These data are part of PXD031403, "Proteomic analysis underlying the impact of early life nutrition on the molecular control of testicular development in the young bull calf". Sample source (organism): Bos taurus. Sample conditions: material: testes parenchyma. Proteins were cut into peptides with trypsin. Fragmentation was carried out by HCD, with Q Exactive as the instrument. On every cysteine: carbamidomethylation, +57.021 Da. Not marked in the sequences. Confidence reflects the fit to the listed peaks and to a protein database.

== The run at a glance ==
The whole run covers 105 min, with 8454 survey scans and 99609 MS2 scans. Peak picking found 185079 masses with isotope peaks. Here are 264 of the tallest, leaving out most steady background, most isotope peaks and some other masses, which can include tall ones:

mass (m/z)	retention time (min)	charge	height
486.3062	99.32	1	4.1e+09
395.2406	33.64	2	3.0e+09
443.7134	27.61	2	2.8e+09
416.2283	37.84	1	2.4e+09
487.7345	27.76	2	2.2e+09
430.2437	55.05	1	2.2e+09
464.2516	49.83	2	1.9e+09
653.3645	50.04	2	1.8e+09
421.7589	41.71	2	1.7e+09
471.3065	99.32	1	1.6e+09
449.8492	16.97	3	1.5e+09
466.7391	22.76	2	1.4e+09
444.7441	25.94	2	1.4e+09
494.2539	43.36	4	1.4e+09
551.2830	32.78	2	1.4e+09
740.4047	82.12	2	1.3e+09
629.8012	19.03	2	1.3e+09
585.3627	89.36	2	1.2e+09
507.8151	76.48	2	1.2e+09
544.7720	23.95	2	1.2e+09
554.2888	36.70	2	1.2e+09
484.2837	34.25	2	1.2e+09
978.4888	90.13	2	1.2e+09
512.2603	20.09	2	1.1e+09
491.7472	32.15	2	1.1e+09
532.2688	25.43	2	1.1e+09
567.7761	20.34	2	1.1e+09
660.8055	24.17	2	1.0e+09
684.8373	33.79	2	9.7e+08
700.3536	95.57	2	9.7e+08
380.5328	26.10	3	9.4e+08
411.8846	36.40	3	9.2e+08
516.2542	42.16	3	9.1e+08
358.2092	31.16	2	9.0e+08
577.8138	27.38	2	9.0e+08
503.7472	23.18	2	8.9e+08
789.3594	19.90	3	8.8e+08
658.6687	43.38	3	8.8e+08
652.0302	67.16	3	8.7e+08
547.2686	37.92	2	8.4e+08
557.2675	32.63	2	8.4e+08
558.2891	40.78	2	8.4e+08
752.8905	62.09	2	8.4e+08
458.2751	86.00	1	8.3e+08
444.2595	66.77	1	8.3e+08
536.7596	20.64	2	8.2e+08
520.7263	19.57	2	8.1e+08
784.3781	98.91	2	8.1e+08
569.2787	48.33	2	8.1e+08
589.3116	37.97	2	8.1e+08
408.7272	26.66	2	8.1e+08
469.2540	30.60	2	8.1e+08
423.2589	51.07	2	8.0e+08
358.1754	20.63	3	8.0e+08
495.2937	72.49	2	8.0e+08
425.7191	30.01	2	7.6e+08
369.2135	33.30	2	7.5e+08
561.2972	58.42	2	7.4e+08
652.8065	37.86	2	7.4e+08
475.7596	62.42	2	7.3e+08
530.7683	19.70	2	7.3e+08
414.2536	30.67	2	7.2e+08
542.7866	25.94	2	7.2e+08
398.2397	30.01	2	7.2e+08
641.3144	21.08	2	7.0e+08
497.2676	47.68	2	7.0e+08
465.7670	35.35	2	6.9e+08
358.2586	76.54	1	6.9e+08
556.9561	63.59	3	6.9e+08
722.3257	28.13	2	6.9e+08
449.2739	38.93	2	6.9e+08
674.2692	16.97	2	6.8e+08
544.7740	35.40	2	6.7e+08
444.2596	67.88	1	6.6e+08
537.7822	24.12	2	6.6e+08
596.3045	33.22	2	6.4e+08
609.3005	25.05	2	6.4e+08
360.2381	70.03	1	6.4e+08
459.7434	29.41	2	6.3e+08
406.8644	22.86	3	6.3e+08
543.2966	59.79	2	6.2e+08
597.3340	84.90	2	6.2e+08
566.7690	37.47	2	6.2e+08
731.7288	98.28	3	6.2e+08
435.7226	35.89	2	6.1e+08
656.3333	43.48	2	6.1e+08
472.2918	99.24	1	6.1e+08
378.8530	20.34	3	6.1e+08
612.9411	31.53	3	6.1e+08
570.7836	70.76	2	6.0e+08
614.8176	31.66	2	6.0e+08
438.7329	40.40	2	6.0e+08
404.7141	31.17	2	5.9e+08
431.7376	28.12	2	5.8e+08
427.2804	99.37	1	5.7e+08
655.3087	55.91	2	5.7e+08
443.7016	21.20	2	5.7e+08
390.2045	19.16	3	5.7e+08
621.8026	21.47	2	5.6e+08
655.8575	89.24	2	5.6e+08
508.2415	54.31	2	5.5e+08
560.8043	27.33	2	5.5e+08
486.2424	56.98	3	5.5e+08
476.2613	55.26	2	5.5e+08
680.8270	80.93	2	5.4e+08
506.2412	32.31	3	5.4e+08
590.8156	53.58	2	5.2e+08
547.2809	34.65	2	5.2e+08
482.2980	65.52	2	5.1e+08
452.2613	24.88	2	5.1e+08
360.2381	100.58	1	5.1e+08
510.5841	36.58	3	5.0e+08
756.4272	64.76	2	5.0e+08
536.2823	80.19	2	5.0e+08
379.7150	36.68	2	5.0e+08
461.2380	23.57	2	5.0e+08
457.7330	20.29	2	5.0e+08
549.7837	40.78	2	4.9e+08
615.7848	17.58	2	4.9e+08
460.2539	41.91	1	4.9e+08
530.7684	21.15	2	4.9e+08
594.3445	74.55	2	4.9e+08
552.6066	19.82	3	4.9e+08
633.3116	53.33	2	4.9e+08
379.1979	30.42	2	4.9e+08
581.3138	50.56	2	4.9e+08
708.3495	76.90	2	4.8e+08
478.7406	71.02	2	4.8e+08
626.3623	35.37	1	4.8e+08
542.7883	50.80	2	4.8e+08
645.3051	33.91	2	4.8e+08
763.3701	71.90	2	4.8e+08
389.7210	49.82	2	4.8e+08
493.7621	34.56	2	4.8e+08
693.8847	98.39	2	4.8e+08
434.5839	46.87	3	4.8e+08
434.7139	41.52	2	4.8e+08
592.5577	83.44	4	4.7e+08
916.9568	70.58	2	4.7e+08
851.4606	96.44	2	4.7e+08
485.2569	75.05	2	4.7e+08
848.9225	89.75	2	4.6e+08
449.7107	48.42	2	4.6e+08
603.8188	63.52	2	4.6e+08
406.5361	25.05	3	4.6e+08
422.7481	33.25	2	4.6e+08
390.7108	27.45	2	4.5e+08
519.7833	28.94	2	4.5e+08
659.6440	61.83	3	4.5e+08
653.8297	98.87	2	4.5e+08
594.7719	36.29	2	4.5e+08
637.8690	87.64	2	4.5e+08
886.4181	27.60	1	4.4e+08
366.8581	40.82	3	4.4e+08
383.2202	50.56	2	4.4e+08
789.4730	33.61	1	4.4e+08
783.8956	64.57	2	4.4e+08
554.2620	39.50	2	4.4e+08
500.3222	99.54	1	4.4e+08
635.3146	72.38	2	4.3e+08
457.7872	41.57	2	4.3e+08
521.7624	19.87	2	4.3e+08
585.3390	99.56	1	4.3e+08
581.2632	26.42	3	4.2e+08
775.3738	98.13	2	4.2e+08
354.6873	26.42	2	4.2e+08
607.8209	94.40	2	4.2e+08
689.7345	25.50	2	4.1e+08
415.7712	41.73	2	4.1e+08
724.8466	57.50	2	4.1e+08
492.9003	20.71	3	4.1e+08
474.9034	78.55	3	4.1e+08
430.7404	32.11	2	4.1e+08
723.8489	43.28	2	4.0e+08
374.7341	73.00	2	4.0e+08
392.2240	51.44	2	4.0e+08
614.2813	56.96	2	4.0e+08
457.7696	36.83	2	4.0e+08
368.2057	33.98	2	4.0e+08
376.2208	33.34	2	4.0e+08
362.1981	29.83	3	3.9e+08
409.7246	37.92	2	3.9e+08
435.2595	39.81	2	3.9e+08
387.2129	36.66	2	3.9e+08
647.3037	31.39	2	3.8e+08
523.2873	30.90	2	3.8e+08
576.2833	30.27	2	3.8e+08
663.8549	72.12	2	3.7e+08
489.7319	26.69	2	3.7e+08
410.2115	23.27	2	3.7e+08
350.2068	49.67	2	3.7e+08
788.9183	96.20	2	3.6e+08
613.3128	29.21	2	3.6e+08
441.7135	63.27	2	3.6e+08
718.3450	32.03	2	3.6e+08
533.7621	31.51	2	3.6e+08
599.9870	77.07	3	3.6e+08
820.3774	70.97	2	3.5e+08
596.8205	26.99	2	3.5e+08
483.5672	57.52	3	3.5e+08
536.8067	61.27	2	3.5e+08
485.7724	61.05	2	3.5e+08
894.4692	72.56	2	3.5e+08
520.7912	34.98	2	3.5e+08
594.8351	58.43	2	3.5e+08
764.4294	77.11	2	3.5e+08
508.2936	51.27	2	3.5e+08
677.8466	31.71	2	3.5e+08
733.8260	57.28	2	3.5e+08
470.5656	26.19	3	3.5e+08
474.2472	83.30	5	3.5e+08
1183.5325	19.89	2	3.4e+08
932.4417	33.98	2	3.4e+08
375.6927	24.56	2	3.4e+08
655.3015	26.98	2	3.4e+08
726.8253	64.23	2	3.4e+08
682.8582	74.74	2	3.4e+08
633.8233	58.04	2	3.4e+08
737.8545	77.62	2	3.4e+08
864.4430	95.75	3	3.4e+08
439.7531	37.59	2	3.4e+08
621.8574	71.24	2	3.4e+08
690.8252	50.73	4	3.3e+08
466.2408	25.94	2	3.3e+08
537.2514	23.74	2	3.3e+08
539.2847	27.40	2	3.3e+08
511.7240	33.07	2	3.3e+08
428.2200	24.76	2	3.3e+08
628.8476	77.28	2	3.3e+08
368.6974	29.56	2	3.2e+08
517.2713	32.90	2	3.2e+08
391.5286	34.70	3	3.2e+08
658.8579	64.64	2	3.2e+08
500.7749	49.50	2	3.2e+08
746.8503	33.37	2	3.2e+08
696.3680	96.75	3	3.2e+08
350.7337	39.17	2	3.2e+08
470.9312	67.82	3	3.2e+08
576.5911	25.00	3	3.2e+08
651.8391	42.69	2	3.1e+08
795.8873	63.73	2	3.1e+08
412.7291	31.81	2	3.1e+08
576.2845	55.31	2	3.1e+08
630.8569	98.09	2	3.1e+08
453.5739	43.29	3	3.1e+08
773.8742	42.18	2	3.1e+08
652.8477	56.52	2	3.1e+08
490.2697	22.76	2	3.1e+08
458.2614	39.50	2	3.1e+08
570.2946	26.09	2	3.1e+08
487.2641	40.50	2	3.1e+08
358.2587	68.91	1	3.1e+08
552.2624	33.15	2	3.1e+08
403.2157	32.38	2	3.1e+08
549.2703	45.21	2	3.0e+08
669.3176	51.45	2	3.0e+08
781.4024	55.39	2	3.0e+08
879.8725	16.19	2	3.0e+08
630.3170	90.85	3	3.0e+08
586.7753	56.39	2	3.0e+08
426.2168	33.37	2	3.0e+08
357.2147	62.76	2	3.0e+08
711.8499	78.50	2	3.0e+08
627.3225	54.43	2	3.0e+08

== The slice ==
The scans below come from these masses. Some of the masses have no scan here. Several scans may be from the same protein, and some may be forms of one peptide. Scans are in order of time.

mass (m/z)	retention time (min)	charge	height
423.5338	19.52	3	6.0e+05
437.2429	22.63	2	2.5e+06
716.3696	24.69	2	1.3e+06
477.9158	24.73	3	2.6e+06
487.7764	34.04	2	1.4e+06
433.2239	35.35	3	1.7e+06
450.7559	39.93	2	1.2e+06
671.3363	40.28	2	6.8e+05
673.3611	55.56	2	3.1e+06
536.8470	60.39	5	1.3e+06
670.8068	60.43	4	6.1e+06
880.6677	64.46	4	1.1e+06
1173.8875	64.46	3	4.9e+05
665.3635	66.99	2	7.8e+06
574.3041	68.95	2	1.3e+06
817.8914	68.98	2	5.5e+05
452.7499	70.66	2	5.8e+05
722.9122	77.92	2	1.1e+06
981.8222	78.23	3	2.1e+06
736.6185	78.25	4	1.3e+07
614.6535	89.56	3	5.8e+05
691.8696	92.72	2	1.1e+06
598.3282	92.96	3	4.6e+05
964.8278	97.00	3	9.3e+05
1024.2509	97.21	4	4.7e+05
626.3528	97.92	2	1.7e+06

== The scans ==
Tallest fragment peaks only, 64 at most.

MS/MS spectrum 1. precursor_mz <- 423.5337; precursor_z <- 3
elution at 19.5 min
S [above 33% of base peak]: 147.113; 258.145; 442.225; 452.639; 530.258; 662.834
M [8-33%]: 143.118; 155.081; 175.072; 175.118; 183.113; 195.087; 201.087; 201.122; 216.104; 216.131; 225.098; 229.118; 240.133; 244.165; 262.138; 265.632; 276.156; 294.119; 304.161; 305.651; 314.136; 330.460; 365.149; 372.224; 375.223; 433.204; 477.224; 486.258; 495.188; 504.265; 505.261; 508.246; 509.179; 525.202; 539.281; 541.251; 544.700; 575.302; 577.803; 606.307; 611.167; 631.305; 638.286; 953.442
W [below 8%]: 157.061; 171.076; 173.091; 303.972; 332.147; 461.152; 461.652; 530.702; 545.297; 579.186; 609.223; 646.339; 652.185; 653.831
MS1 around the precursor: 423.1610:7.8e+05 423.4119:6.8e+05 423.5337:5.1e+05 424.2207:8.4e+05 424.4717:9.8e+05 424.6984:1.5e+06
Shortlist:
1) SDGHQLTPEER, 99%
Matched peaks: 175.118 [y1]; 304.161 [y2]; 433.204 [y3]; 530.258 [y4]; 265.632 [y4^2]; 631.305 [y5]; 505.261 [y8^2]; 525.202 [b5]; 638.286 [b6]; 175.072 [a2]

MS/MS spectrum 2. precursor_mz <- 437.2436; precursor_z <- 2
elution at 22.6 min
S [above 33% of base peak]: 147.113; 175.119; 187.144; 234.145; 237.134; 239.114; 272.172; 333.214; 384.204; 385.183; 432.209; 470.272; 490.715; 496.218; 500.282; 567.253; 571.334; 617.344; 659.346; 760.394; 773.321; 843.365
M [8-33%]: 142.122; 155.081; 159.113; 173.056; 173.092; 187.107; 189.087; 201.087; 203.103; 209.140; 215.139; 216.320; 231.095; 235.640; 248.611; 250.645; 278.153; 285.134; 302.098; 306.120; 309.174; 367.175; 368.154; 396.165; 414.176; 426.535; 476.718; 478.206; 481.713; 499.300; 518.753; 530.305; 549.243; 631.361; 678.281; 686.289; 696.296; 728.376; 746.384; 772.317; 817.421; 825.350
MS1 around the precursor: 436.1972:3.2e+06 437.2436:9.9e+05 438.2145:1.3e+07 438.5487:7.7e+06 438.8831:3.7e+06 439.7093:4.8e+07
Shortlist:
1) ITENLQR, 90%
2) LTENIQR, 5%
Mass alone cannot separate the I and L versions.
Matched peaks (top candidate): 175.119 [y1]; 530.305 [y4]; 659.346 [y5]; 760.394 [y6]; 215.139 [b2]; 187.144 [a2]
Looks chimeric with: HTEQAEFHVSK [z=3] - 147.113 [y1]; 234.145 [y2]; 239.114 [b2]; 333.214 [y3]; 368.154 [b3]; 470.272 [y4]; 496.218 [b4]; 567.253 [b5]; 617.344 [y5]; 696.296 [b6]; 746.384 [y6]; 817.421 [y7]; 843.365 [b7]

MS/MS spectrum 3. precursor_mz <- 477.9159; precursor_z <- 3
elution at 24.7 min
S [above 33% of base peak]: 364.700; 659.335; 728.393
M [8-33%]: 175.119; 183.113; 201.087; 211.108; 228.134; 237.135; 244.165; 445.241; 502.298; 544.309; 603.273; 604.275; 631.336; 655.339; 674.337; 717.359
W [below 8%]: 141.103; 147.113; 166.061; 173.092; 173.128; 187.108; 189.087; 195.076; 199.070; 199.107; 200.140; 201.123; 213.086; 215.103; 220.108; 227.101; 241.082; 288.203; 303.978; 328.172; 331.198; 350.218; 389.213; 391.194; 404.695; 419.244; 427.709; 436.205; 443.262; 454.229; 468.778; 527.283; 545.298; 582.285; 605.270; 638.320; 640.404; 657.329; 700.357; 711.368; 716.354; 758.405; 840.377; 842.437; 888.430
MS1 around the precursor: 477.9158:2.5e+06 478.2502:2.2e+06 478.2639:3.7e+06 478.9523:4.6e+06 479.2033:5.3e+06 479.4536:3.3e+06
Shortlist:
1) KVETSEVDVNSPK, 99%
Matched peaks: 147.113 [y1]; 244.165 [y2]; 331.198 [y3]; 445.241 [y4]; 544.309 [y5]; 659.335 [y6]; 758.405 [y7]; 545.298 [b5]; 674.337 [b6]; 888.430 [b8]; 527.283 [b5-H2O]; 436.205 [b8-NH3^2]
Looks chimeric with: INPELNQK [z=2] - 228.134 [b2]; 389.213 [y3]; 454.229 [b4]; 502.298 [y4]; 728.393 [y6]; 842.437 [y7]

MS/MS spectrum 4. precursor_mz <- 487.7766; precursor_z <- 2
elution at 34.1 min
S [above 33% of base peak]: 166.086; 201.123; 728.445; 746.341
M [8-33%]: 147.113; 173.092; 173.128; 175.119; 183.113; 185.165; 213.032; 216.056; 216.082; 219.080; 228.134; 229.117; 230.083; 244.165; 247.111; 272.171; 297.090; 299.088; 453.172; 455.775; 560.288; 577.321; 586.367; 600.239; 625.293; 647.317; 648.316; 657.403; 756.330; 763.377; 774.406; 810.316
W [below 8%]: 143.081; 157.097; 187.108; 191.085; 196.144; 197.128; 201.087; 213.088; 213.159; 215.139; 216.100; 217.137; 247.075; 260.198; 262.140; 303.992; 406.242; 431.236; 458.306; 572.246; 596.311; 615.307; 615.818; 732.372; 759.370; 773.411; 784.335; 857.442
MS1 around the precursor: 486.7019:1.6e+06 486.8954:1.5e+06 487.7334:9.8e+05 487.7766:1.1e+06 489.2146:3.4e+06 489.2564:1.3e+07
Shortlist:
1) VM[+15.9949]AAQVALR, 99%
Matched peaks: 175.119 [y1]; 458.306 [y4]; 586.367 [y5]; 657.403 [y6]; 728.445 [y7]; 247.111 [b2]; 183.113 [b2-CH4SO]; 455.775 [precursor-CH4SO^2]

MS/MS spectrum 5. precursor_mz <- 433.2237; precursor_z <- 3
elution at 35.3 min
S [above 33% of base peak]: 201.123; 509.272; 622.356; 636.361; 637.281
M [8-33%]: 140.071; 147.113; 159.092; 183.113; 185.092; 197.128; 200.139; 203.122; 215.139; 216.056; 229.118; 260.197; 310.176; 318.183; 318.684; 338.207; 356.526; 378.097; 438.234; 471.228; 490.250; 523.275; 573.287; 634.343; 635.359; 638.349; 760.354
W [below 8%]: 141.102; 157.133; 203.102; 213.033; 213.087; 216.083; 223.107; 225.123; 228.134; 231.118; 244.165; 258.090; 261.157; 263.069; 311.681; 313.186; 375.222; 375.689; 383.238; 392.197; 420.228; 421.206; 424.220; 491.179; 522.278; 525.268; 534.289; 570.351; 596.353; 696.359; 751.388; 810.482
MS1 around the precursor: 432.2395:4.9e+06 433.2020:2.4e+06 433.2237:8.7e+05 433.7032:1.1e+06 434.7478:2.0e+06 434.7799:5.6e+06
Shortlist:
1) ETPCTLNVHVK, 90%
Matched peaks: 147.113 [y1]; 383.238 [y3]; 596.353 [y5]; 810.482 [y7]; 534.289 [y9^2]; 356.526 [y9^3]; 213.087 [b2-H2O]; 203.102 [a2]

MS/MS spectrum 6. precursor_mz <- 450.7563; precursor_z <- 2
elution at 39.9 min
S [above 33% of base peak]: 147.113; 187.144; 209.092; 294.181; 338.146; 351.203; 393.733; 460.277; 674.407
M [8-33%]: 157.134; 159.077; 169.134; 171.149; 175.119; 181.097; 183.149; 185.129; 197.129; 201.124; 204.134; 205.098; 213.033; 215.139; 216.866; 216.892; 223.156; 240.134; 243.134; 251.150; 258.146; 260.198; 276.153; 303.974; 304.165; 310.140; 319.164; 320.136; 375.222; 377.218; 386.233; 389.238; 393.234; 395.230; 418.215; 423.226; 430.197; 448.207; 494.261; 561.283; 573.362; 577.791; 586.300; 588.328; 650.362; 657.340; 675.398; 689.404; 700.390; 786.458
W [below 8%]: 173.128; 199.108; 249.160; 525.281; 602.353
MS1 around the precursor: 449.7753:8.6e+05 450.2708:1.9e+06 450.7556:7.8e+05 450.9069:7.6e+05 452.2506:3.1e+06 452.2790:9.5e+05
Shortlist:
1) EPTIALEK, 99%
Matched peaks: 147.113 [y1]; 276.153 [y2]; 389.238 [y3]; 460.277 [y4]; 573.362 [y5]; 674.407 [y6]; 386.233 [y7^2]; 258.146 [y2-H2O]; 209.092 [b2-H2O]; 310.140 [b3-H2O]; 423.226 [b4-H2O]; 494.261 [b5-H2O]; 199.108 [a2]

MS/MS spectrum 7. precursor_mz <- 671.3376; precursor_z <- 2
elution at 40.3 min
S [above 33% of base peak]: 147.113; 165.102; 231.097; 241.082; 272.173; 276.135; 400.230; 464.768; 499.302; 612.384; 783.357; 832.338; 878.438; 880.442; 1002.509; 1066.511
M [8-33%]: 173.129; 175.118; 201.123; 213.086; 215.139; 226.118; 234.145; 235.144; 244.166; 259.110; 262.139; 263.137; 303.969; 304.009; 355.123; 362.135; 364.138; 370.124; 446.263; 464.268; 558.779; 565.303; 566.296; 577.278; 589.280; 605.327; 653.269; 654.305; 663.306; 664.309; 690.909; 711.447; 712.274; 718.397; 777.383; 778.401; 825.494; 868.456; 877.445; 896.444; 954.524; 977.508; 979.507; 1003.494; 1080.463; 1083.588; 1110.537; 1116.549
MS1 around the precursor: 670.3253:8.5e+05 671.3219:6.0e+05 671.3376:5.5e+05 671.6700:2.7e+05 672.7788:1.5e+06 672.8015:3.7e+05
Shortlist:
1) EEEENVLVQPR, 99%
Matched peaks: 175.118 [y1]; 272.173 [y2]; 400.230 [y3]; 499.302 [y4]; 612.384 [y5]; 711.447 [y6]; 825.494 [y7]; 954.524 [y8]; 1083.588 [y9]; 241.082 [b2-H2O]; 370.124 [b3-H2O]; 712.274 [b6-H2O]; 231.097 [a2]

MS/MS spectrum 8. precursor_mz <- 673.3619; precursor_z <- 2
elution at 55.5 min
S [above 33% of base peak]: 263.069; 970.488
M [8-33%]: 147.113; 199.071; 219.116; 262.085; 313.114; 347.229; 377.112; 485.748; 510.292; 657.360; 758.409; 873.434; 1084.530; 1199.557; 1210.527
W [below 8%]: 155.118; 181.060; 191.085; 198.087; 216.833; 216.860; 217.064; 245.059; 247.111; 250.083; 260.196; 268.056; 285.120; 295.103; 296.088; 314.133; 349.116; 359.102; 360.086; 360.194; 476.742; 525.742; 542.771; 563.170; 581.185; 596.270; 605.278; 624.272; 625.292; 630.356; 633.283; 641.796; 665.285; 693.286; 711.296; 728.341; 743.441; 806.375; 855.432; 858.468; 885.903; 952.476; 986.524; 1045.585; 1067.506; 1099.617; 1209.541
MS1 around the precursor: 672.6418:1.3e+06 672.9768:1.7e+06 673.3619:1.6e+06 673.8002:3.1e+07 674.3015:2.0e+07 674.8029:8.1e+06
Shortlist:
1) M[+15.9949]VIQDIPAVTSR, 90%
Matched peaks: 630.356 [y6]; 743.441 [y7]; 858.468 [y8]; 986.524 [y9]; 1099.617 [y10]; 247.111 [b2]; 360.194 [b3]; 219.116 [a2]
Looks chimeric with: M[+15.9949]DNPDTFYSLK [z=2] - 147.113 [y1]; 260.196 [y2]; 263.069 [b2]; 347.229 [y3]; 377.112 [b3]; 510.292 [y4]; 657.360 [y5]; 758.409 [y6]; 873.434 [y7]; 970.488 [y8]; 1084.530 [y9]; 1199.557 [y10]

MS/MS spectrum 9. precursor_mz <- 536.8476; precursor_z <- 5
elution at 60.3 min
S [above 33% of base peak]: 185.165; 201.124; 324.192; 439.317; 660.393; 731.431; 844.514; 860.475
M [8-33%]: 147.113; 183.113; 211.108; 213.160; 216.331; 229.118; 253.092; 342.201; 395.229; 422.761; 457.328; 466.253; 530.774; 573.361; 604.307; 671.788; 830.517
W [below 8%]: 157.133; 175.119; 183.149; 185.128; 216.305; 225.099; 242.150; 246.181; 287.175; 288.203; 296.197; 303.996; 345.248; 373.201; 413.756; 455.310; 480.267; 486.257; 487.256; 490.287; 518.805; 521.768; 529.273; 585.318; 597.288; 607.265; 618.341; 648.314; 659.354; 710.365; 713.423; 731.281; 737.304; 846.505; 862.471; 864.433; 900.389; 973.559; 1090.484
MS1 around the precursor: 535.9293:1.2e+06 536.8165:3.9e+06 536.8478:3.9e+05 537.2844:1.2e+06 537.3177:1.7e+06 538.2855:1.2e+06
Shortlist:
1) DHPDLQGHPTDEMFESVGDRELR, 90%
Matched peaks: 175.119 [y1]; 288.203 [y2]; 287.175 [y4^2]; 373.201 [y6^2]; 466.253 [y8^2]; 530.774 [y9^2]; 604.307 [y10^2]; 253.092 [b2]; 900.389 [b8]; 607.265 [b11^2]; 671.788 [b12^2]; 737.304 [b13^2]; 521.768 [y9-H2O^2]; 225.099 [a2]

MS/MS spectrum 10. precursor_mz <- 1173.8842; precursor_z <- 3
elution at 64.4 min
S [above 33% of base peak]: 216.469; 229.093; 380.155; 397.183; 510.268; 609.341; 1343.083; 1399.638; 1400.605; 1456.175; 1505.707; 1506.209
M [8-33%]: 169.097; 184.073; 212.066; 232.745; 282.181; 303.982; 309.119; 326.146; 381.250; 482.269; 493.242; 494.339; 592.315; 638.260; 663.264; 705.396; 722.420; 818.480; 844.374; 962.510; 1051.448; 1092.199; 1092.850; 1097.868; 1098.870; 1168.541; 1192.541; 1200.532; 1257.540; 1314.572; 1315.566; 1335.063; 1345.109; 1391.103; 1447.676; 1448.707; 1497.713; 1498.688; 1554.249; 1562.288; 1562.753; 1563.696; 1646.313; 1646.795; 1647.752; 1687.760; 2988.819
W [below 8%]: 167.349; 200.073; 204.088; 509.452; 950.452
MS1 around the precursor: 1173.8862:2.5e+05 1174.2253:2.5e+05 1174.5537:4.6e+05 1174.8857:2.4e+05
Shortlist:
1) NNPAIVIIGNNGQIHYDHQNDGANQALSSCQ[+0.9840]R, 85%
2) anything else, 15%
Matched peaks: 638.260 [y5]; 950.452 [y8]; 1192.541 [y11]; 1051.448 [y18^2]; 1200.532 [y21^2]; 1257.540 [y22^2]; 1314.572 [y23^2]; 1343.083 [y24^2]; 1399.638 [y25^2]; 1456.175 [y26^2]; 1505.707 [y27^2]; 1646.313 [y30^2]; 1097.868 [y30^3]; 229.093 [b2]; 326.146 [b3]; 397.183 [b4]; 510.268 [b5]; 609.341 [b6]; 722.420 [b7]; 1391.103 [y25-NH3^2]; 1447.676 [y26-NH3^2]; 212.066 [b2-NH3]; 309.119 [b3-NH3]; 380.155 [b4-NH3]; 493.242 [b5-NH3]; 592.315 [b6-NH3]; 705.396 [b7-NH3]; 818.480 [b8-NH3]; 169.097 [int PA]; 282.181 [int PAI]; 381.250 [int PAIV]; 494.339 [int PAIVI]; 1506.209 [y27^2 M+1]

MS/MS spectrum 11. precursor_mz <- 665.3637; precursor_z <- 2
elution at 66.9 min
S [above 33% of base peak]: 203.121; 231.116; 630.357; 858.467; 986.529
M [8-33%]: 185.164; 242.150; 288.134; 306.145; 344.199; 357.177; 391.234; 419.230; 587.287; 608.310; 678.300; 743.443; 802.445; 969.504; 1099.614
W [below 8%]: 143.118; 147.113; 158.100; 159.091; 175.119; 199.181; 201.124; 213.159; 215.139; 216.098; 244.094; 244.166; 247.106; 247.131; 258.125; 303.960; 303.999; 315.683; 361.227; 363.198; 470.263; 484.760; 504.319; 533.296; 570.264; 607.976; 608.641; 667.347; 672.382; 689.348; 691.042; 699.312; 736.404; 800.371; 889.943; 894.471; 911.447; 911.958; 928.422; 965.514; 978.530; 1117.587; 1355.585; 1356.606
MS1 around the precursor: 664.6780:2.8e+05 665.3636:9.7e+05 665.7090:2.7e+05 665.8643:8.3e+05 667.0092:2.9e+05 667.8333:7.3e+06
Relative to scan 8, this peptide measures about 16.00 Da lighter. The peaks in common include scan 8's y6, y7, y8, y9 and y10. Moved by the same mass: that scan's b2 to 231.116, b3 to 344.199.
Shortlist:
1) MVIQDIPAVTSR, 99%
Matched peaks: 175.119 [y1]; 363.198 [y3]; 630.357 [y6]; 315.683 [y6^2]; 743.443 [y7]; 858.467 [y8]; 986.529 [y9]; 1099.614 [y10]; 231.116 [b2]; 344.199 [b3]; 587.287 [b5]; 969.504 [y9-NH3]; 484.760 [y9-H2O^2]; 570.264 [b5-NH3]; 203.121 [a2]; 185.164 [int VI-CO]; 201.124 [int VT]; 213.159 [int VI]; 216.098 [int QD-CO]; 242.150 [int IQ]; 244.094 [int QD]; 357.177 [int IQD]; 470.263 [int IQDI]
Looks chimeric with: GHVFEETQVAGTPM[+15.9949]FVVK [z=3] - 147.113 [y1]; 699.312 [b6]; 736.404 [y6]; 894.471 [y8]; 928.422 [b8]; 965.514 [y9]

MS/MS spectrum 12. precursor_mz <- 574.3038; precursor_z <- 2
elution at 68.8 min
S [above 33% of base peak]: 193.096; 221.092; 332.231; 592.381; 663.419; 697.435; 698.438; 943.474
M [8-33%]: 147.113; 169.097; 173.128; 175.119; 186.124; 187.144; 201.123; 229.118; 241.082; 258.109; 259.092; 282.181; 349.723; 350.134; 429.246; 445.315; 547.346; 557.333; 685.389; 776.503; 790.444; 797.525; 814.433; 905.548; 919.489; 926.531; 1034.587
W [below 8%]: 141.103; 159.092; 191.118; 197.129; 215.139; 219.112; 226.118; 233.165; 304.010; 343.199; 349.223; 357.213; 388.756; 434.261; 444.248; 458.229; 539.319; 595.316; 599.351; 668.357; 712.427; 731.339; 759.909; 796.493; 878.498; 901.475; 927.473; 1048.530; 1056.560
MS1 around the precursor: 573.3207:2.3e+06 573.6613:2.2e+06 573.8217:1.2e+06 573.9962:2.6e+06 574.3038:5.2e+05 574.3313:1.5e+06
Shortlist:
1) VEEGWLSLSK, 90%
Matched peaks: 147.113 [y1]; 434.261 [y4]; 547.346 [y5]; 790.444 [y7]; 919.489 [y8]; 1048.530 [y9]; 229.118 [b2]; 901.475 [y8-H2O]; 201.123 [a2]; 159.092 [immonium W]

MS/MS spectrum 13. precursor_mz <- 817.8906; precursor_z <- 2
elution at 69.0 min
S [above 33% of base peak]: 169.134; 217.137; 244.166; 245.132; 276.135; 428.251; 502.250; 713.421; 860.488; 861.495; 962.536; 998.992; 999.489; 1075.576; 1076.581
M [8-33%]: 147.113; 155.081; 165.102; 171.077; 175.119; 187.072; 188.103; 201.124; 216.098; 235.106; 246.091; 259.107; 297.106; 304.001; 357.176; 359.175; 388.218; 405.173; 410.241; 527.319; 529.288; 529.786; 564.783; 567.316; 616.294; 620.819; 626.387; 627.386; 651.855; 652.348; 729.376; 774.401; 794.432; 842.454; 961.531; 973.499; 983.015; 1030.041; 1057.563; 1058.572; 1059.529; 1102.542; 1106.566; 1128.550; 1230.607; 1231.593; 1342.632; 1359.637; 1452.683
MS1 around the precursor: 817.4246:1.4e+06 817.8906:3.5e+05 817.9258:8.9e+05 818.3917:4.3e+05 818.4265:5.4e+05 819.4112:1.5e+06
Shortlist:
1) FQEGAEMLLNPEEK, 99%
Matched peaks: 147.113 [y1]; 502.250 [y4]; 616.294 [y5]; 729.376 [y6]; 842.454 [y7]; 973.499 [y8]; 1102.542 [y9]; 1230.607 [y11]; 276.135 [b2]; 405.173 [b3]; 1359.637 [b12]; 1342.632 [y12-NH3]; 259.107 [b2-NH3]

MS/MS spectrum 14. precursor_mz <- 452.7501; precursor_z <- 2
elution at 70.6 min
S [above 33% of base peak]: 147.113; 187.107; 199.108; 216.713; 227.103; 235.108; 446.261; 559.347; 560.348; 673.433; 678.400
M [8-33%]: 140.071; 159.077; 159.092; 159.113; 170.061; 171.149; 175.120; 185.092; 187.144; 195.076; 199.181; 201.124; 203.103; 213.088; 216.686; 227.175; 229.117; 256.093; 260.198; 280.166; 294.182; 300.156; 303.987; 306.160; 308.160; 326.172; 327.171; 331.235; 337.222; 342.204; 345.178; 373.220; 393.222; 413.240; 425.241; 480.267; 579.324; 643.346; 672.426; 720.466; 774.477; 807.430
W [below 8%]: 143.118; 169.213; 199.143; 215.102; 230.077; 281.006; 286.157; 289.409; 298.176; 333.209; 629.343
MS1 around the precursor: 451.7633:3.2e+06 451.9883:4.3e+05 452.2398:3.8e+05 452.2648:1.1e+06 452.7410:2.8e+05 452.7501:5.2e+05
Shortlist:
1) PEVVWFK, 99%
Matched peaks: 147.113 [y1]; 294.182 [y2]; 480.267 [y3]; 579.324 [y4]; 678.400 [y5]; 227.103 [b2]; 326.172 [b3]; 425.241 [b4]; 308.160 [b3-H2O]; 199.108 [a2]; 298.176 [a3]; 159.092 [immonium W]

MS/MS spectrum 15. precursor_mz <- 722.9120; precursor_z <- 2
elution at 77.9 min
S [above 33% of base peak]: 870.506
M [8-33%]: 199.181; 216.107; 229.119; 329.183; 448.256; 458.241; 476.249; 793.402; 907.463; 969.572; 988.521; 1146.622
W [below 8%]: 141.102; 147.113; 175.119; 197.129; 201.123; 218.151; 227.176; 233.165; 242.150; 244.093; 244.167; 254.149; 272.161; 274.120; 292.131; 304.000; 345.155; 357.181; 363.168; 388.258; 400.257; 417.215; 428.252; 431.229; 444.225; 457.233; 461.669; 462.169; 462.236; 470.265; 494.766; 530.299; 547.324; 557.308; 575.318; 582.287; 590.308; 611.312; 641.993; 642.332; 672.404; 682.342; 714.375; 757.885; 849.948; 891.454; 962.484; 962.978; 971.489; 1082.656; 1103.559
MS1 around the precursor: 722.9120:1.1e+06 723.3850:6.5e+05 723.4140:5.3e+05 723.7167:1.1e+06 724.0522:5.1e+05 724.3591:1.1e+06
Shortlist:
1) FGSALVPTGNLQLK, 99%
Matched peaks: 147.113 [y1]; 388.258 [y3]; 672.404 [y6]; 870.506 [y8]; 969.572 [y9]; 1082.656 [y10]; 292.131 [b3]; 363.168 [b4]; 476.249 [b5]; 575.318 [b6]; 274.120 [b3-H2O]; 345.155 [b4-H2O]; 458.241 [b5-H2O]; 557.308 [b6-H2O]; 448.256 [a5]; 547.324 [a6]; 254.149 [int SAL-H2O]; 272.161 [int SAL]; 329.183 [int GSAL]; 611.312 [int PTGNLQ]

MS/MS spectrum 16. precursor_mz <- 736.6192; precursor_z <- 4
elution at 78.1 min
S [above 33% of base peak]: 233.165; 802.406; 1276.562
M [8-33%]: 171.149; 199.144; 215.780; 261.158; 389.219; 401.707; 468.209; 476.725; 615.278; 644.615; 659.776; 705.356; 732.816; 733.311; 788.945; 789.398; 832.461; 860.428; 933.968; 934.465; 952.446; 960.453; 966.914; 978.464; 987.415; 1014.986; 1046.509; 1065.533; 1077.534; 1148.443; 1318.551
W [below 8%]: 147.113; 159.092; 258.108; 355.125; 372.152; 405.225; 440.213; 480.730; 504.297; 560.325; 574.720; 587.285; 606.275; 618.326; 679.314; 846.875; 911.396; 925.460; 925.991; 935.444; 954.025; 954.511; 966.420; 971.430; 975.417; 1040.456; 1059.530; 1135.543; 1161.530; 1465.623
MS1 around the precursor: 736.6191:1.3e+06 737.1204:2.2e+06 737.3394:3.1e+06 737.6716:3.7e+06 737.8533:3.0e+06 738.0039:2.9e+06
Shortlist:
1) GPHLVQSDGSVPFWAHAGNAIPSSDQIR, 90%
Matched peaks: 618.326 [y5]; 705.356 [y6]; 802.406 [y7]; 401.707 [y7^2]; 933.968 [y17^2]; 405.225 [b4]; 504.297 [b5]; 978.464 [b10]; 1077.534 [b11]; 1014.986 [b20^2]; 925.460 [y17-NH3^2]; 960.453 [b10-H2O]; 480.730 [b10-H2O^2]; 1059.530 [b11-H2O]; 159.092 [immonium W]; 934.465 [y17^2 M+1]

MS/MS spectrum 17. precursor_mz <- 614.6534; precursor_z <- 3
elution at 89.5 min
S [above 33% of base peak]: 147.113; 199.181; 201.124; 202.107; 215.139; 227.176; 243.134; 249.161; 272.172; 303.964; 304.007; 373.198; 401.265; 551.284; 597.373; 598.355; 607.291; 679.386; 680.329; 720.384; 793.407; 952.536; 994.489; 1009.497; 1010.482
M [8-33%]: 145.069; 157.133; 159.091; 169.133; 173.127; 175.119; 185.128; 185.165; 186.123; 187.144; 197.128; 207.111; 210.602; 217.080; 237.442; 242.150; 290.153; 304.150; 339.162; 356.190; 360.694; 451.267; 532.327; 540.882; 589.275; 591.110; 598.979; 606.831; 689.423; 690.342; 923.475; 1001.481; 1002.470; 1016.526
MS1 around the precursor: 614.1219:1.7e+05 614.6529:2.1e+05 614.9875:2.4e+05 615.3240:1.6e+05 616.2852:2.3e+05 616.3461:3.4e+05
Shortlist:
1) LHNNQLISELESSVMK, 90%
Matched peaks: 147.113 [y1]; 551.284 [y5]; 680.329 [y6]; 793.407 [y7]; 1009.497 [y9]; 607.291 [b5]; 304.150 [b5^2]; 720.384 [b6]; 360.694 [b6^2]; 589.275 [b5-H2O]; 356.190 [int NQL]

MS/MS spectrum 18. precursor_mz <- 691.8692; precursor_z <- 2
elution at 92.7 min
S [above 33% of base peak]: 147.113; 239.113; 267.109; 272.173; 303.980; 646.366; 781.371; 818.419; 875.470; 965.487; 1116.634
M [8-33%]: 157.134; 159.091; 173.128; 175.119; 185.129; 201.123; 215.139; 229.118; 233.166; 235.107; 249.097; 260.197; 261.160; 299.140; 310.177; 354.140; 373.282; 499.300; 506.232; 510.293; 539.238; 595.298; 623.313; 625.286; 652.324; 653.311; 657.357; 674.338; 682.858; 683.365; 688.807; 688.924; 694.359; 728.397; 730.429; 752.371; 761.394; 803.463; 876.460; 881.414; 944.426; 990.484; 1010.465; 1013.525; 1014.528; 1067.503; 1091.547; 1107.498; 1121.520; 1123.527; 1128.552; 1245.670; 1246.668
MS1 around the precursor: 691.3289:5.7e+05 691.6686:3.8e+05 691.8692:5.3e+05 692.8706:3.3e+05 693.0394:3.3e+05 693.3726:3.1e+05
Shortlist:
1) HESLWVEELLK, 99%
Matched peaks: 147.113 [y1]; 260.197 [y2]; 373.282 [y3]; 730.429 [y6]; 1116.634 [y9]; 1245.670 [y10]; 267.109 [b2]; 354.140 [b3]; 653.311 [b5]; 752.371 [b6]; 881.414 [b7]; 1010.465 [b8]; 249.097 [b2-H2O]; 239.113 [a2]; 682.858 [precursor-H2O^2]; 159.091 [immonium W]; 683.365 [precursor-H2O^2 M+1]; 1246.668 [y10 M+1]

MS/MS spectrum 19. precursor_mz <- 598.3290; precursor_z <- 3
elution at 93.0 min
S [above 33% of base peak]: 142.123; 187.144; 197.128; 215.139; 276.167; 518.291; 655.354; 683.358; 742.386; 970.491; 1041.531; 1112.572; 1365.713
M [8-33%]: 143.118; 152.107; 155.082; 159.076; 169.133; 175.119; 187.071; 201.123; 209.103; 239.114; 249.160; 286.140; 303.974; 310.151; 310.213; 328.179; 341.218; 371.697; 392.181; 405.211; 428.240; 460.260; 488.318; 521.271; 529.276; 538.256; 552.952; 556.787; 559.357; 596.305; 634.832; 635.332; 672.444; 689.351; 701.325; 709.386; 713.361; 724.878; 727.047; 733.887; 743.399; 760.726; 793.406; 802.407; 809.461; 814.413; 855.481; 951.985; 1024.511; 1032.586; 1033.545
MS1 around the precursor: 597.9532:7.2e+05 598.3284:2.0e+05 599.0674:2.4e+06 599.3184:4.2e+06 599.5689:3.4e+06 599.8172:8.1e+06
Shortlist:
1) GLDIPEVDLVVQSSPPK, 60%
2) anything else, 40%
Matched peaks: 341.218 [y3]; 286.140 [b3]; 1365.713 [b13]; 1033.545 [b10-H2O]; 143.118 [a2]
Looks chimeric with: LTLYDIAHTPGVAADLSHIETR [z=4] - 175.119 [y1]; 215.139 [b2]; 276.167 [y2]; 405.211 [y3]; 518.291 [y4]; 655.354 [y5]; 742.386 [y6]; 970.491 [y8]; 1041.531 [y9]; 1112.572 [y10]

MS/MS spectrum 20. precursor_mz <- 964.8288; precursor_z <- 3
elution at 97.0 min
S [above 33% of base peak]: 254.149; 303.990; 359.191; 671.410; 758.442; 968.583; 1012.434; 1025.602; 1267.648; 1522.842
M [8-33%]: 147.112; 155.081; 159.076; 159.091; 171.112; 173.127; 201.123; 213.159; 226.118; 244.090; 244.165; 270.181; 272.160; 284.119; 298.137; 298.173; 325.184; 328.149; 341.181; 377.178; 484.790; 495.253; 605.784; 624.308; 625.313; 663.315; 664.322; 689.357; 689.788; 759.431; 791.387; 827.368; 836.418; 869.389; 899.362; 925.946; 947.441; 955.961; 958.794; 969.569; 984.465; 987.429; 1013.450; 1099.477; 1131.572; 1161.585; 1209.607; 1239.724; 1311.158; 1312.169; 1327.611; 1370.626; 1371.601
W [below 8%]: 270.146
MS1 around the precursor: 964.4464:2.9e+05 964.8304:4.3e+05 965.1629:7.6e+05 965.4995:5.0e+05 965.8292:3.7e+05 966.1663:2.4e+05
Shortlist:
1) ASLSPDASDFEHIPADTLGPLSPAGSLVK, 90%
Matched peaks: 147.112 [y1]; 671.410 [y7]; 758.442 [y8]; 968.583 [y10]; 484.790 [y10^2]; 1025.602 [y11]; 1239.724 [y13]; 1522.842 [y16]; 1161.585 [y23^2]; 1267.648 [y25^2]; 1311.158 [y26^2]; 159.076 [b2]; 272.160 [b3]; 359.191 [b4]; 1370.626 [b13]; 827.368 [b16^2]; 254.149 [b3-H2O]; 341.181 [b4-H2O]; 624.308 [b7-H2O]; 244.165 [a3]; 155.081 [int GP]; 171.112 [int LG]; 173.127 [int SL-CO]; 201.123 [int SL]; 213.159 [int LV]; 226.118 [int PAG]; 298.173 [int LSP]

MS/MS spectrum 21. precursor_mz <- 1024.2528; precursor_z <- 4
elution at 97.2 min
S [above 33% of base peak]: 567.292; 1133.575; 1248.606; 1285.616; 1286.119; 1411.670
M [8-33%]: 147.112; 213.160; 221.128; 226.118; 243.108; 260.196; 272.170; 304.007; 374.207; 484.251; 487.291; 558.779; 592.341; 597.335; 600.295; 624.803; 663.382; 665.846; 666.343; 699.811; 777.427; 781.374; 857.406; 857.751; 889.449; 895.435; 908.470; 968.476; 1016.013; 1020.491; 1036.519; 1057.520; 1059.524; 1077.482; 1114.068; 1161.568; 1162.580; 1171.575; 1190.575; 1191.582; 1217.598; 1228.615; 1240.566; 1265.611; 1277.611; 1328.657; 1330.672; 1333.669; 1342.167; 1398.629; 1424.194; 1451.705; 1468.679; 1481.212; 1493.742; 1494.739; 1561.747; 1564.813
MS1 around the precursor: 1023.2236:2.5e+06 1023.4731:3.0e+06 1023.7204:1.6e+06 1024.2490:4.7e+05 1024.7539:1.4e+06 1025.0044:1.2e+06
Shortlist:
1) TFPNHYSIVTGLYPESHGIIDNNIYDPQMNANFALK, 99%
Matched peaks: 147.112 [y1]; 260.196 [y2]; 592.341 [y5]; 663.382 [y6]; 777.427 [y7]; 908.470 [y8]; 1036.519 [y9]; 1133.575 [y10]; 567.292 [y10^2]; 1248.606 [y11]; 624.803 [y11^2]; 1411.670 [y12]; 1059.524 [b9]; 1217.598 [b11]; 1330.672 [b12]; 665.846 [b12^2]; 1493.742 [b13]; 1057.520 [b19^2]; 1114.068 [b20^2]; 1171.575 [b21^2]; 781.374 [b21^3]; 1228.615 [b22^2]; 1285.616 [b23^2]; 857.406 [b23^3]; 1342.167 [b24^2]; 1481.212 [b26^2]; 558.779 [y10-NH3^2]; 600.295 [b11-H2O^2]; 895.435 [b16-NH3^2]; 1162.580 [b21-H2O^2]; 1333.669 [b24-NH3^2]; 221.128 [a2]; 213.160 [int IV]; 226.118 [int PQ]; 374.207 [int LYP]; 666.343 [b12^2 M+1]; 1286.119 [b23^2 M+1]; 1494.739 [b13 M+1]

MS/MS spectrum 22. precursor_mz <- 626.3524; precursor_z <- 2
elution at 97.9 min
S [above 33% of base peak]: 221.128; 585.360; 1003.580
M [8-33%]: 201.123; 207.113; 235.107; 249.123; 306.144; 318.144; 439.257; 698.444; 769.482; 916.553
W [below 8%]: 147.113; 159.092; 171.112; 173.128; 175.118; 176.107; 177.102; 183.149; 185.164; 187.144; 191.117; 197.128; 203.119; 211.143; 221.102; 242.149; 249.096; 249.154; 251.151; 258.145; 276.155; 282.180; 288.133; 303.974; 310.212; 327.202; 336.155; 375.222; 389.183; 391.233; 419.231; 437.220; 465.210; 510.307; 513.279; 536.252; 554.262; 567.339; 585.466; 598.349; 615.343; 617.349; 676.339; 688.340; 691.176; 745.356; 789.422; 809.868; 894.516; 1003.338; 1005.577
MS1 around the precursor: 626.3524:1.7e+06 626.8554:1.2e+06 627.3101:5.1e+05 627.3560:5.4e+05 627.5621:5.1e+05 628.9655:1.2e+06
Shortlist:
1) TFSFAIPLVEK, 99%
Matched peaks: 147.113 [y1]; 276.155 [y2]; 375.222 [y3]; 585.360 [y5]; 698.444 [y6]; 769.482 [y7]; 916.553 [y8]; 1003.580 [y9]; 249.123 [b2]; 336.155 [b3]; 554.262 [b5]; 258.145 [y2-H2O]; 318.144 [b3-H2O]; 465.210 [b4-H2O]; 536.252 [b5-H2O]; 221.128 [a2]; 617.349 [precursor-H2O^2]; 183.149 [int IP-CO]; 207.113 [int FS-CO]; 211.143 [int IP]; 235.107 [int FS]; 282.180 [int AIP]; 288.133 [int SFA-H2O]; 306.144 [int SFA]; 310.212 [int PLV]; 419.231 [int SFAI]; 439.257 [int PLVE]

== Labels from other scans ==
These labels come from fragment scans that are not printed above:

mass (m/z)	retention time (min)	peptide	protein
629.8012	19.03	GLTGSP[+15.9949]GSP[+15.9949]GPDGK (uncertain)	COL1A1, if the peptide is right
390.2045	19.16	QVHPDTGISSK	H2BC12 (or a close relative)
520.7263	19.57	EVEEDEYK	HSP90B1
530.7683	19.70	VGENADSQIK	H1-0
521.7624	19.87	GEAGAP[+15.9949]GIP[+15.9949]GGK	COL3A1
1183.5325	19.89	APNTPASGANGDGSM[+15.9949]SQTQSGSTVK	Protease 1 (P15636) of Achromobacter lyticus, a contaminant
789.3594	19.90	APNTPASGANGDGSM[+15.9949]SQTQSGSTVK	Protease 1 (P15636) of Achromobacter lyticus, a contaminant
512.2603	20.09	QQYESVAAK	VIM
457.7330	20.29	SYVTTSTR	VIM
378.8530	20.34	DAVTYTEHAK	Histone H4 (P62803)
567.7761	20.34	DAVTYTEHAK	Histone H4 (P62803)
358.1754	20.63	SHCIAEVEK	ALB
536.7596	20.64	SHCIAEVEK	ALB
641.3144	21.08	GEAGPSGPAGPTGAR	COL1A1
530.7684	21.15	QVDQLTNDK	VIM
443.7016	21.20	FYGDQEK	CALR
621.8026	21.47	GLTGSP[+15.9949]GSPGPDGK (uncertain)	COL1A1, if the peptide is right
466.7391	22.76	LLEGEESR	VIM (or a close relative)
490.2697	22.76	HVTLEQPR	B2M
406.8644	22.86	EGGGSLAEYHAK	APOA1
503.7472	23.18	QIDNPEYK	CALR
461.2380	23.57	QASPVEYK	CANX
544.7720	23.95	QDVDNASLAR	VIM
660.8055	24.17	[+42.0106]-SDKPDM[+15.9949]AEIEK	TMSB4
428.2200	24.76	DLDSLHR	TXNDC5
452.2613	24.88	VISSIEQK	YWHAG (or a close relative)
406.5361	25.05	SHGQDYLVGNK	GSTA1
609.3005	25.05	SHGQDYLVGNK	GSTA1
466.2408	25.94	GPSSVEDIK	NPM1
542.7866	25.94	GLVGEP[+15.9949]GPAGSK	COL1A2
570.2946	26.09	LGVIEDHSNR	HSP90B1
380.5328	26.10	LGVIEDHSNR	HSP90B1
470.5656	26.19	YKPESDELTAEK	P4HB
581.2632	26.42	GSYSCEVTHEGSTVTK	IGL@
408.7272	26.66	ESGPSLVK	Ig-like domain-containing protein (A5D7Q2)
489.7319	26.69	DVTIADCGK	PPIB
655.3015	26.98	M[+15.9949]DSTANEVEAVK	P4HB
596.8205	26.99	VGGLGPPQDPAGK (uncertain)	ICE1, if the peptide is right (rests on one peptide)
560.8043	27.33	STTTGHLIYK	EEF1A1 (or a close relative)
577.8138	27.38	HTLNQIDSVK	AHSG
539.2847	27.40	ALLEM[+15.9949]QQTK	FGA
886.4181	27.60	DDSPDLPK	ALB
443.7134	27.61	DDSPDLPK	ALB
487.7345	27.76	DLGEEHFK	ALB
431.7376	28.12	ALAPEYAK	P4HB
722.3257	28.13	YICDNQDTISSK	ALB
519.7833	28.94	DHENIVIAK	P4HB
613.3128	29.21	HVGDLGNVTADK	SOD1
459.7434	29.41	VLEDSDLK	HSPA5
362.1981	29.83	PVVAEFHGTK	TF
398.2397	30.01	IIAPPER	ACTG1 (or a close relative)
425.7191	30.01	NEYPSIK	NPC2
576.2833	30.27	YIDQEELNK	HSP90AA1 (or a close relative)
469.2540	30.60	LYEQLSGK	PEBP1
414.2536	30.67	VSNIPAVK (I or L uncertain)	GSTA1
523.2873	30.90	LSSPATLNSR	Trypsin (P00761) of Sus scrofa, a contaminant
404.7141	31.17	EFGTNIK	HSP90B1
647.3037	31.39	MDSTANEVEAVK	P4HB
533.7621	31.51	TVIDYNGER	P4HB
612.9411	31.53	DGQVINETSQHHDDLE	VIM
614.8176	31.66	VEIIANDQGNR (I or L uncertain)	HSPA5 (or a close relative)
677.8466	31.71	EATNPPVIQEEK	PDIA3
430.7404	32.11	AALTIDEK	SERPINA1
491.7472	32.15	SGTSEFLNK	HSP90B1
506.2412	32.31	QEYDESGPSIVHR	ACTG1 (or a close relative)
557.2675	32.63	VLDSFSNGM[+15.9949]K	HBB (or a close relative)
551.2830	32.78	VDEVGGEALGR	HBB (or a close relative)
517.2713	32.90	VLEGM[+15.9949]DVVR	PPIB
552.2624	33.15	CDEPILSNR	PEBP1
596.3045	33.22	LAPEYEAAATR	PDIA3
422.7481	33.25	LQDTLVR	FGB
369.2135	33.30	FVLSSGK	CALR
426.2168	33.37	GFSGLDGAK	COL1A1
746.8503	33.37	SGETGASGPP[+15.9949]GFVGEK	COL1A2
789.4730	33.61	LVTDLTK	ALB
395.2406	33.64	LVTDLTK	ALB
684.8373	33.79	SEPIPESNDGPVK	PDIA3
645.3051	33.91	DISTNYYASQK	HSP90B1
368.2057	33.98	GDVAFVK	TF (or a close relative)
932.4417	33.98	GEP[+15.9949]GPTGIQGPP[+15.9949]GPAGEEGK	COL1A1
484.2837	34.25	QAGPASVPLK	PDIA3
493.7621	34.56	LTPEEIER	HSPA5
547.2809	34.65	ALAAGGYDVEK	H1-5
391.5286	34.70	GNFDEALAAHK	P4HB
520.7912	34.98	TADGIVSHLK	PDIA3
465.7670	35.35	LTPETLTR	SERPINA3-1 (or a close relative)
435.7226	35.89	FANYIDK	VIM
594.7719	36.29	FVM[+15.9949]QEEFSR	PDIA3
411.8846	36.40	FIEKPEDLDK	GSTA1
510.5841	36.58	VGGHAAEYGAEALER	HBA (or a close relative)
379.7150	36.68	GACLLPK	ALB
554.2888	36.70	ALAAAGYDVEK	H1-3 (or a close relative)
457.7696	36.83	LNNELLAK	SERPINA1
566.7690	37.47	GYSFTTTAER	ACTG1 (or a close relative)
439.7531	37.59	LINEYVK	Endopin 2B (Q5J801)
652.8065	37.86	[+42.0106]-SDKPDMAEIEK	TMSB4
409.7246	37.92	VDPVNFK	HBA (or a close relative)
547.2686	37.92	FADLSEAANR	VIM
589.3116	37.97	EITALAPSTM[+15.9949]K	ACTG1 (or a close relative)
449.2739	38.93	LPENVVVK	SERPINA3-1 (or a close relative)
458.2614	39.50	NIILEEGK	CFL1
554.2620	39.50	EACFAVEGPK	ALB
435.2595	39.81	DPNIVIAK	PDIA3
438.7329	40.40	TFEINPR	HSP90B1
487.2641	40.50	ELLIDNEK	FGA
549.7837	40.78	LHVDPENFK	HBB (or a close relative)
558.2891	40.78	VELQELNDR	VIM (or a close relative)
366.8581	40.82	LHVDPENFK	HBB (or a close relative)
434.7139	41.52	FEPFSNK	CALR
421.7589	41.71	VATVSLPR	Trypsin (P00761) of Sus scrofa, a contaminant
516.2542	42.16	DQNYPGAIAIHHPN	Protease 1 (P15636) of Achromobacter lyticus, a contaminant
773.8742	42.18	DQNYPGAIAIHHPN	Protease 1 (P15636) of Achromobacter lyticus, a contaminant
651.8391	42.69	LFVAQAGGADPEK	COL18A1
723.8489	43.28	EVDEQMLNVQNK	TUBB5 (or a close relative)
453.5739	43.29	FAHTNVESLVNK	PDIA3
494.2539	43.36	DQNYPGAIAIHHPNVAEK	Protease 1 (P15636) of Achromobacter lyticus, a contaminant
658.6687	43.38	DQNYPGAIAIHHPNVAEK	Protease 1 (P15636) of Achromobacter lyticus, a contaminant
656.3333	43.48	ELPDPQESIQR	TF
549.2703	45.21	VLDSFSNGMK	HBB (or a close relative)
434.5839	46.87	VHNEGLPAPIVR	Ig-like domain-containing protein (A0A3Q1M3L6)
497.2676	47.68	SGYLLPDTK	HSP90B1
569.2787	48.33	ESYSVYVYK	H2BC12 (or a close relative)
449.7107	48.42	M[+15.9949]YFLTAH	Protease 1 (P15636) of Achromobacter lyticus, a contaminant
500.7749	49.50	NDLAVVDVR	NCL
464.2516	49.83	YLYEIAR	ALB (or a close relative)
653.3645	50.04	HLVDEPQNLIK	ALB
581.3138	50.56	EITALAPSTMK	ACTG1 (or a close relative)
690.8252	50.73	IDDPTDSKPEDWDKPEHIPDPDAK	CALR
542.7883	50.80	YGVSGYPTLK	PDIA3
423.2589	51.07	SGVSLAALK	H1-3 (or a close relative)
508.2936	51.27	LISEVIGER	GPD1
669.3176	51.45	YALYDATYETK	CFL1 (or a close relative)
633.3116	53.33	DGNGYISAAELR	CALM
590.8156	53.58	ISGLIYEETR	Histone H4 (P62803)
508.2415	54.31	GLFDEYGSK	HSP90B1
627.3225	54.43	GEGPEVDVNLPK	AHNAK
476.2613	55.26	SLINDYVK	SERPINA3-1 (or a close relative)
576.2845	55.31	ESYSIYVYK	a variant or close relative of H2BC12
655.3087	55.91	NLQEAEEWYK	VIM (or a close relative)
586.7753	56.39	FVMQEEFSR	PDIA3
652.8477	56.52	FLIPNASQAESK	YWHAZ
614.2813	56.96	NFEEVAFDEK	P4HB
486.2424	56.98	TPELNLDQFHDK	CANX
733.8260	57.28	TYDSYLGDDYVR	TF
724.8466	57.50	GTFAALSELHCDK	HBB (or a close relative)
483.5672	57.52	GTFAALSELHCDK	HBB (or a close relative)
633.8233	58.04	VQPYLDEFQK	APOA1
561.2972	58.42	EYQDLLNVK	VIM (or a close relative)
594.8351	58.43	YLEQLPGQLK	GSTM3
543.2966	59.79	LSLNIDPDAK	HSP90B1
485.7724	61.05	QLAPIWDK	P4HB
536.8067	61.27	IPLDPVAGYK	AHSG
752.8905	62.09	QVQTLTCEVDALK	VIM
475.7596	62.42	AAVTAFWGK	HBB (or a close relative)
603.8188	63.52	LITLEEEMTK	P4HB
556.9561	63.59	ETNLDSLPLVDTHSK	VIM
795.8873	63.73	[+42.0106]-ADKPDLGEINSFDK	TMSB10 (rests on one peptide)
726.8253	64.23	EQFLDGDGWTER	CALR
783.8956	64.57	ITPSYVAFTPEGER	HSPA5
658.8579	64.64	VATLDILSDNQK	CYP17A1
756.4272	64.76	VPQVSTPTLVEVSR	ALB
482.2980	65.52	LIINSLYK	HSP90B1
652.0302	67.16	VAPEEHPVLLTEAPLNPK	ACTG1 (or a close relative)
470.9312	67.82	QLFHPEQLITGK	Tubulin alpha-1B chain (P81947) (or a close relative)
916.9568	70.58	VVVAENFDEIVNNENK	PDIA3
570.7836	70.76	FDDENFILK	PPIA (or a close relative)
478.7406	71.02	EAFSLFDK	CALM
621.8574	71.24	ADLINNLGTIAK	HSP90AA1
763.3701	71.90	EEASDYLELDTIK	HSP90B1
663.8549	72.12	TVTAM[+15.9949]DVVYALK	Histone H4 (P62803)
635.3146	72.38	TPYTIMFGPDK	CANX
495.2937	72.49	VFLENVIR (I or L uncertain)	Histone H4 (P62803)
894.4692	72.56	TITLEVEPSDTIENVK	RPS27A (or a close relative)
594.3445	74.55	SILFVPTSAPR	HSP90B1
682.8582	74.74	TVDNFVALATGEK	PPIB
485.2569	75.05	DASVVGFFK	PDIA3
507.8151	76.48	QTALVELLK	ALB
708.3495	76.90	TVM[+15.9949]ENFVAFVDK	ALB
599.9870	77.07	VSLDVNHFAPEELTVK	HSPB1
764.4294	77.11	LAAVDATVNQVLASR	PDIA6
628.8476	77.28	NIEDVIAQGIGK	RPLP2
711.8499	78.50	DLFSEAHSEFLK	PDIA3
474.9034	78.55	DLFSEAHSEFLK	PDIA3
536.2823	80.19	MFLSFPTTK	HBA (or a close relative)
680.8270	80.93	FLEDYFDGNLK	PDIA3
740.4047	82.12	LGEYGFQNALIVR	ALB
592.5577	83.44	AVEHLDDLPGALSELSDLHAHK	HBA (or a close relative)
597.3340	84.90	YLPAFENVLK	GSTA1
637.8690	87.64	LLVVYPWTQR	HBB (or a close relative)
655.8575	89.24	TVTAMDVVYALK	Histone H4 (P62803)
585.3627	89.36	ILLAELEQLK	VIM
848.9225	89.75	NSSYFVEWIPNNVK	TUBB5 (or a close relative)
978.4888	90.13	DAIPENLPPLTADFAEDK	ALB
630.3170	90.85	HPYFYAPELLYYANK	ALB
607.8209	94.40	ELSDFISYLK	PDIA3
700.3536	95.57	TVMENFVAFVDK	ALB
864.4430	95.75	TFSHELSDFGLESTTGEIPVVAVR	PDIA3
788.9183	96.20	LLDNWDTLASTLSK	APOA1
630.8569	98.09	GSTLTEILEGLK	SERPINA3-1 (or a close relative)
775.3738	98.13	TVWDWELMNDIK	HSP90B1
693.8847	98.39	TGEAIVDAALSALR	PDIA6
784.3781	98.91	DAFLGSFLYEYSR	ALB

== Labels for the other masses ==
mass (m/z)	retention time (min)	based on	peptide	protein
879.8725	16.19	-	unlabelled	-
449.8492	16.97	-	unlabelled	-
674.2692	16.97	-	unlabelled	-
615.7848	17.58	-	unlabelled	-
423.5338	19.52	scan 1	SDGHQLTPEER	CD109
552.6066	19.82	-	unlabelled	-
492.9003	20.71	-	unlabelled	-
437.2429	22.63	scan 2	ITENLQR	JADE3
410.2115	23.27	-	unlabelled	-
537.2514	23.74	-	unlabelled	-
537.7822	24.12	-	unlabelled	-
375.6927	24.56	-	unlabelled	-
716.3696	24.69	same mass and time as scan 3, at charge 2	KVETSEVDVNSPK	DDX21
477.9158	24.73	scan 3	KVETSEVDVNSPK	DDX21
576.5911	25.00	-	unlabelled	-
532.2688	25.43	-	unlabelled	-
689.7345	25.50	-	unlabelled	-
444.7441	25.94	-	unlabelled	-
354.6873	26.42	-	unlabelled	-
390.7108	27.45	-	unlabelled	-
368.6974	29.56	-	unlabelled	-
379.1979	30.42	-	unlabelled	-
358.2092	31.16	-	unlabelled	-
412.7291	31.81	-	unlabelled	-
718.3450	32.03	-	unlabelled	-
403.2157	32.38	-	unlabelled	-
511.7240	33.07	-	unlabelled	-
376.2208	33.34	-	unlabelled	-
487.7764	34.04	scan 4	VM[+15.9949]AAQVALR	DMRT1 (or a close relative)
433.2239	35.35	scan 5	ETPCTLNVHVK	ATF7IP
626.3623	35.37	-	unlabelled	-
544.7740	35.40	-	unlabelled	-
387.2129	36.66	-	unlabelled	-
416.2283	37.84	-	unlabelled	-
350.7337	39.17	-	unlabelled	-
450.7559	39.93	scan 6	EPTIALEK	TBC1D13
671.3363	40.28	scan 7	EEEENVLVQPR	JADE3
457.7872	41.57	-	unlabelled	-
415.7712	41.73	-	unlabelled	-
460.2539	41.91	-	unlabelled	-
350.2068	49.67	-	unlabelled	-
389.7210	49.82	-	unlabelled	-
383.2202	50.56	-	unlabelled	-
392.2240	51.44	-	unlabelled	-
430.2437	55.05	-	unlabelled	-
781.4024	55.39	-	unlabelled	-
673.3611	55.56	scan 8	M[+15.9949]VIQDIPAVTSR	DMRT1
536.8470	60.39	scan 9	DHPDLQGHPTDEMFESVGDRELR	LMAN1
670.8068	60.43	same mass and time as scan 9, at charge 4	DHPDLQGHPTDEMFESVGDRELR	LMAN1
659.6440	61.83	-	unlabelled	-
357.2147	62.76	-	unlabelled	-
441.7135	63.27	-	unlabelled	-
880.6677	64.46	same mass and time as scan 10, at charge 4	NNPAIVIIGNNGQIHYDHQNDGANQALSSCQ[+0.9840]R	LMAN1
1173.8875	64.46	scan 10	NNPAIVIIGNNGQIHYDHQNDGANQALSSCQ[+0.9840]R	LMAN1
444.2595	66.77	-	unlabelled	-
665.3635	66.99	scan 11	MVIQDIPAVTSR	DMRT1
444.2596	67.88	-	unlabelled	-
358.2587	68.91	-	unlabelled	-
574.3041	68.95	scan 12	VEEGWLSLSK	VMA22
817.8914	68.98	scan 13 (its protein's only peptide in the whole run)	FQEGAEMLLNPEEK	ZNF768 (rests on one peptide)
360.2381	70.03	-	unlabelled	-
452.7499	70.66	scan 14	PEVVWFK	MYLK
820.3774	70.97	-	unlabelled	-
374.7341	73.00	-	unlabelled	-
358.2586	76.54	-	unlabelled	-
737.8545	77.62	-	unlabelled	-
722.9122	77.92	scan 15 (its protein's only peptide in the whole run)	FGSALVPTGNLQLK	QTRT1 (rests on one peptide)
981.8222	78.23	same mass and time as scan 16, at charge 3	GPHLVQSDGSVPFWAHAGNAIPSSDQIR	LMAN1
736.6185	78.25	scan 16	GPHLVQSDGSVPFWAHAGNAIPSSDQIR	LMAN1
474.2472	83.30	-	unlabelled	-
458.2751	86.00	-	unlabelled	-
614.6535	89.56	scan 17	LHNNQLISELESSVMK	SPECC1
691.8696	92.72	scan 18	HESLWVEELLK	ENPP1
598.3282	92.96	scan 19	GLDIPEVDLVVQSSPPK (uncertain)	DDX21, if the peptide is right
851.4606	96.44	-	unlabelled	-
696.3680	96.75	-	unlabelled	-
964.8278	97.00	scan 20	ASLSPDASDFEHIPADTLGPLSPAGSLVK	SPECC1
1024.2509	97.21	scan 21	TFPNHYSIVTGLYPESHGIIDNNIYDPQMNANFALK	ENPP1
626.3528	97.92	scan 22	TFSFAIPLVEK	DDX21
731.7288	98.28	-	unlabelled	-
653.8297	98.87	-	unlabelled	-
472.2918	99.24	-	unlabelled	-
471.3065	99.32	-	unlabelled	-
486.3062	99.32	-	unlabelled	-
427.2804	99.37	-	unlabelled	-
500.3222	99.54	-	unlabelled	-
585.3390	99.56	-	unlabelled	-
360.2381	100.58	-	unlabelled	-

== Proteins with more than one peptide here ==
- Scans 2 and 7: 2 peptides of Jade family PHD finger 3 (JADE3, G3X6H5). These scans cover residues 477-487 and 752-758 of its 849 residues.
- Scans 3 and 22: 2 peptides of Nucleolar RNA helicase 2 (DDX21, A4FV23). These scans cover residues 62-74 and 238-248 of its 784 residues. Scan 19 may belong here too.
- Scans 4, 8 and 11: 2 peptides of Doublesex and mab-3 related transcription factor 1 (DMRT1, C0LZJ1). These scans cover residues 96-104 and 167-178 of its 357 residues. 1 of the peptides could also come from a close relative.
- Scans 9, 10 and 16: 3 peptides of Lectin, mannose binding 1 (LMAN1, F1ME46). These scans cover residues 112-139, 219-250 and 368-390 of its 568 residues.
- Scans 17 and 20: 2 peptides of Sperm antigen with calponin homology and coiled-coil domains 1 (SPECC1, A0AAA9SIC7). These scans cover residues 332-360 and 689-704 of its 1068 residues.
- Scans 18 and 21: 2 peptides of Ectonucleotide pyrophosphatase/phosphodiesterase family member 1 (ENPP1, F1MNS5). These scans cover residues 256-291 and 872-882 of its 924 residues.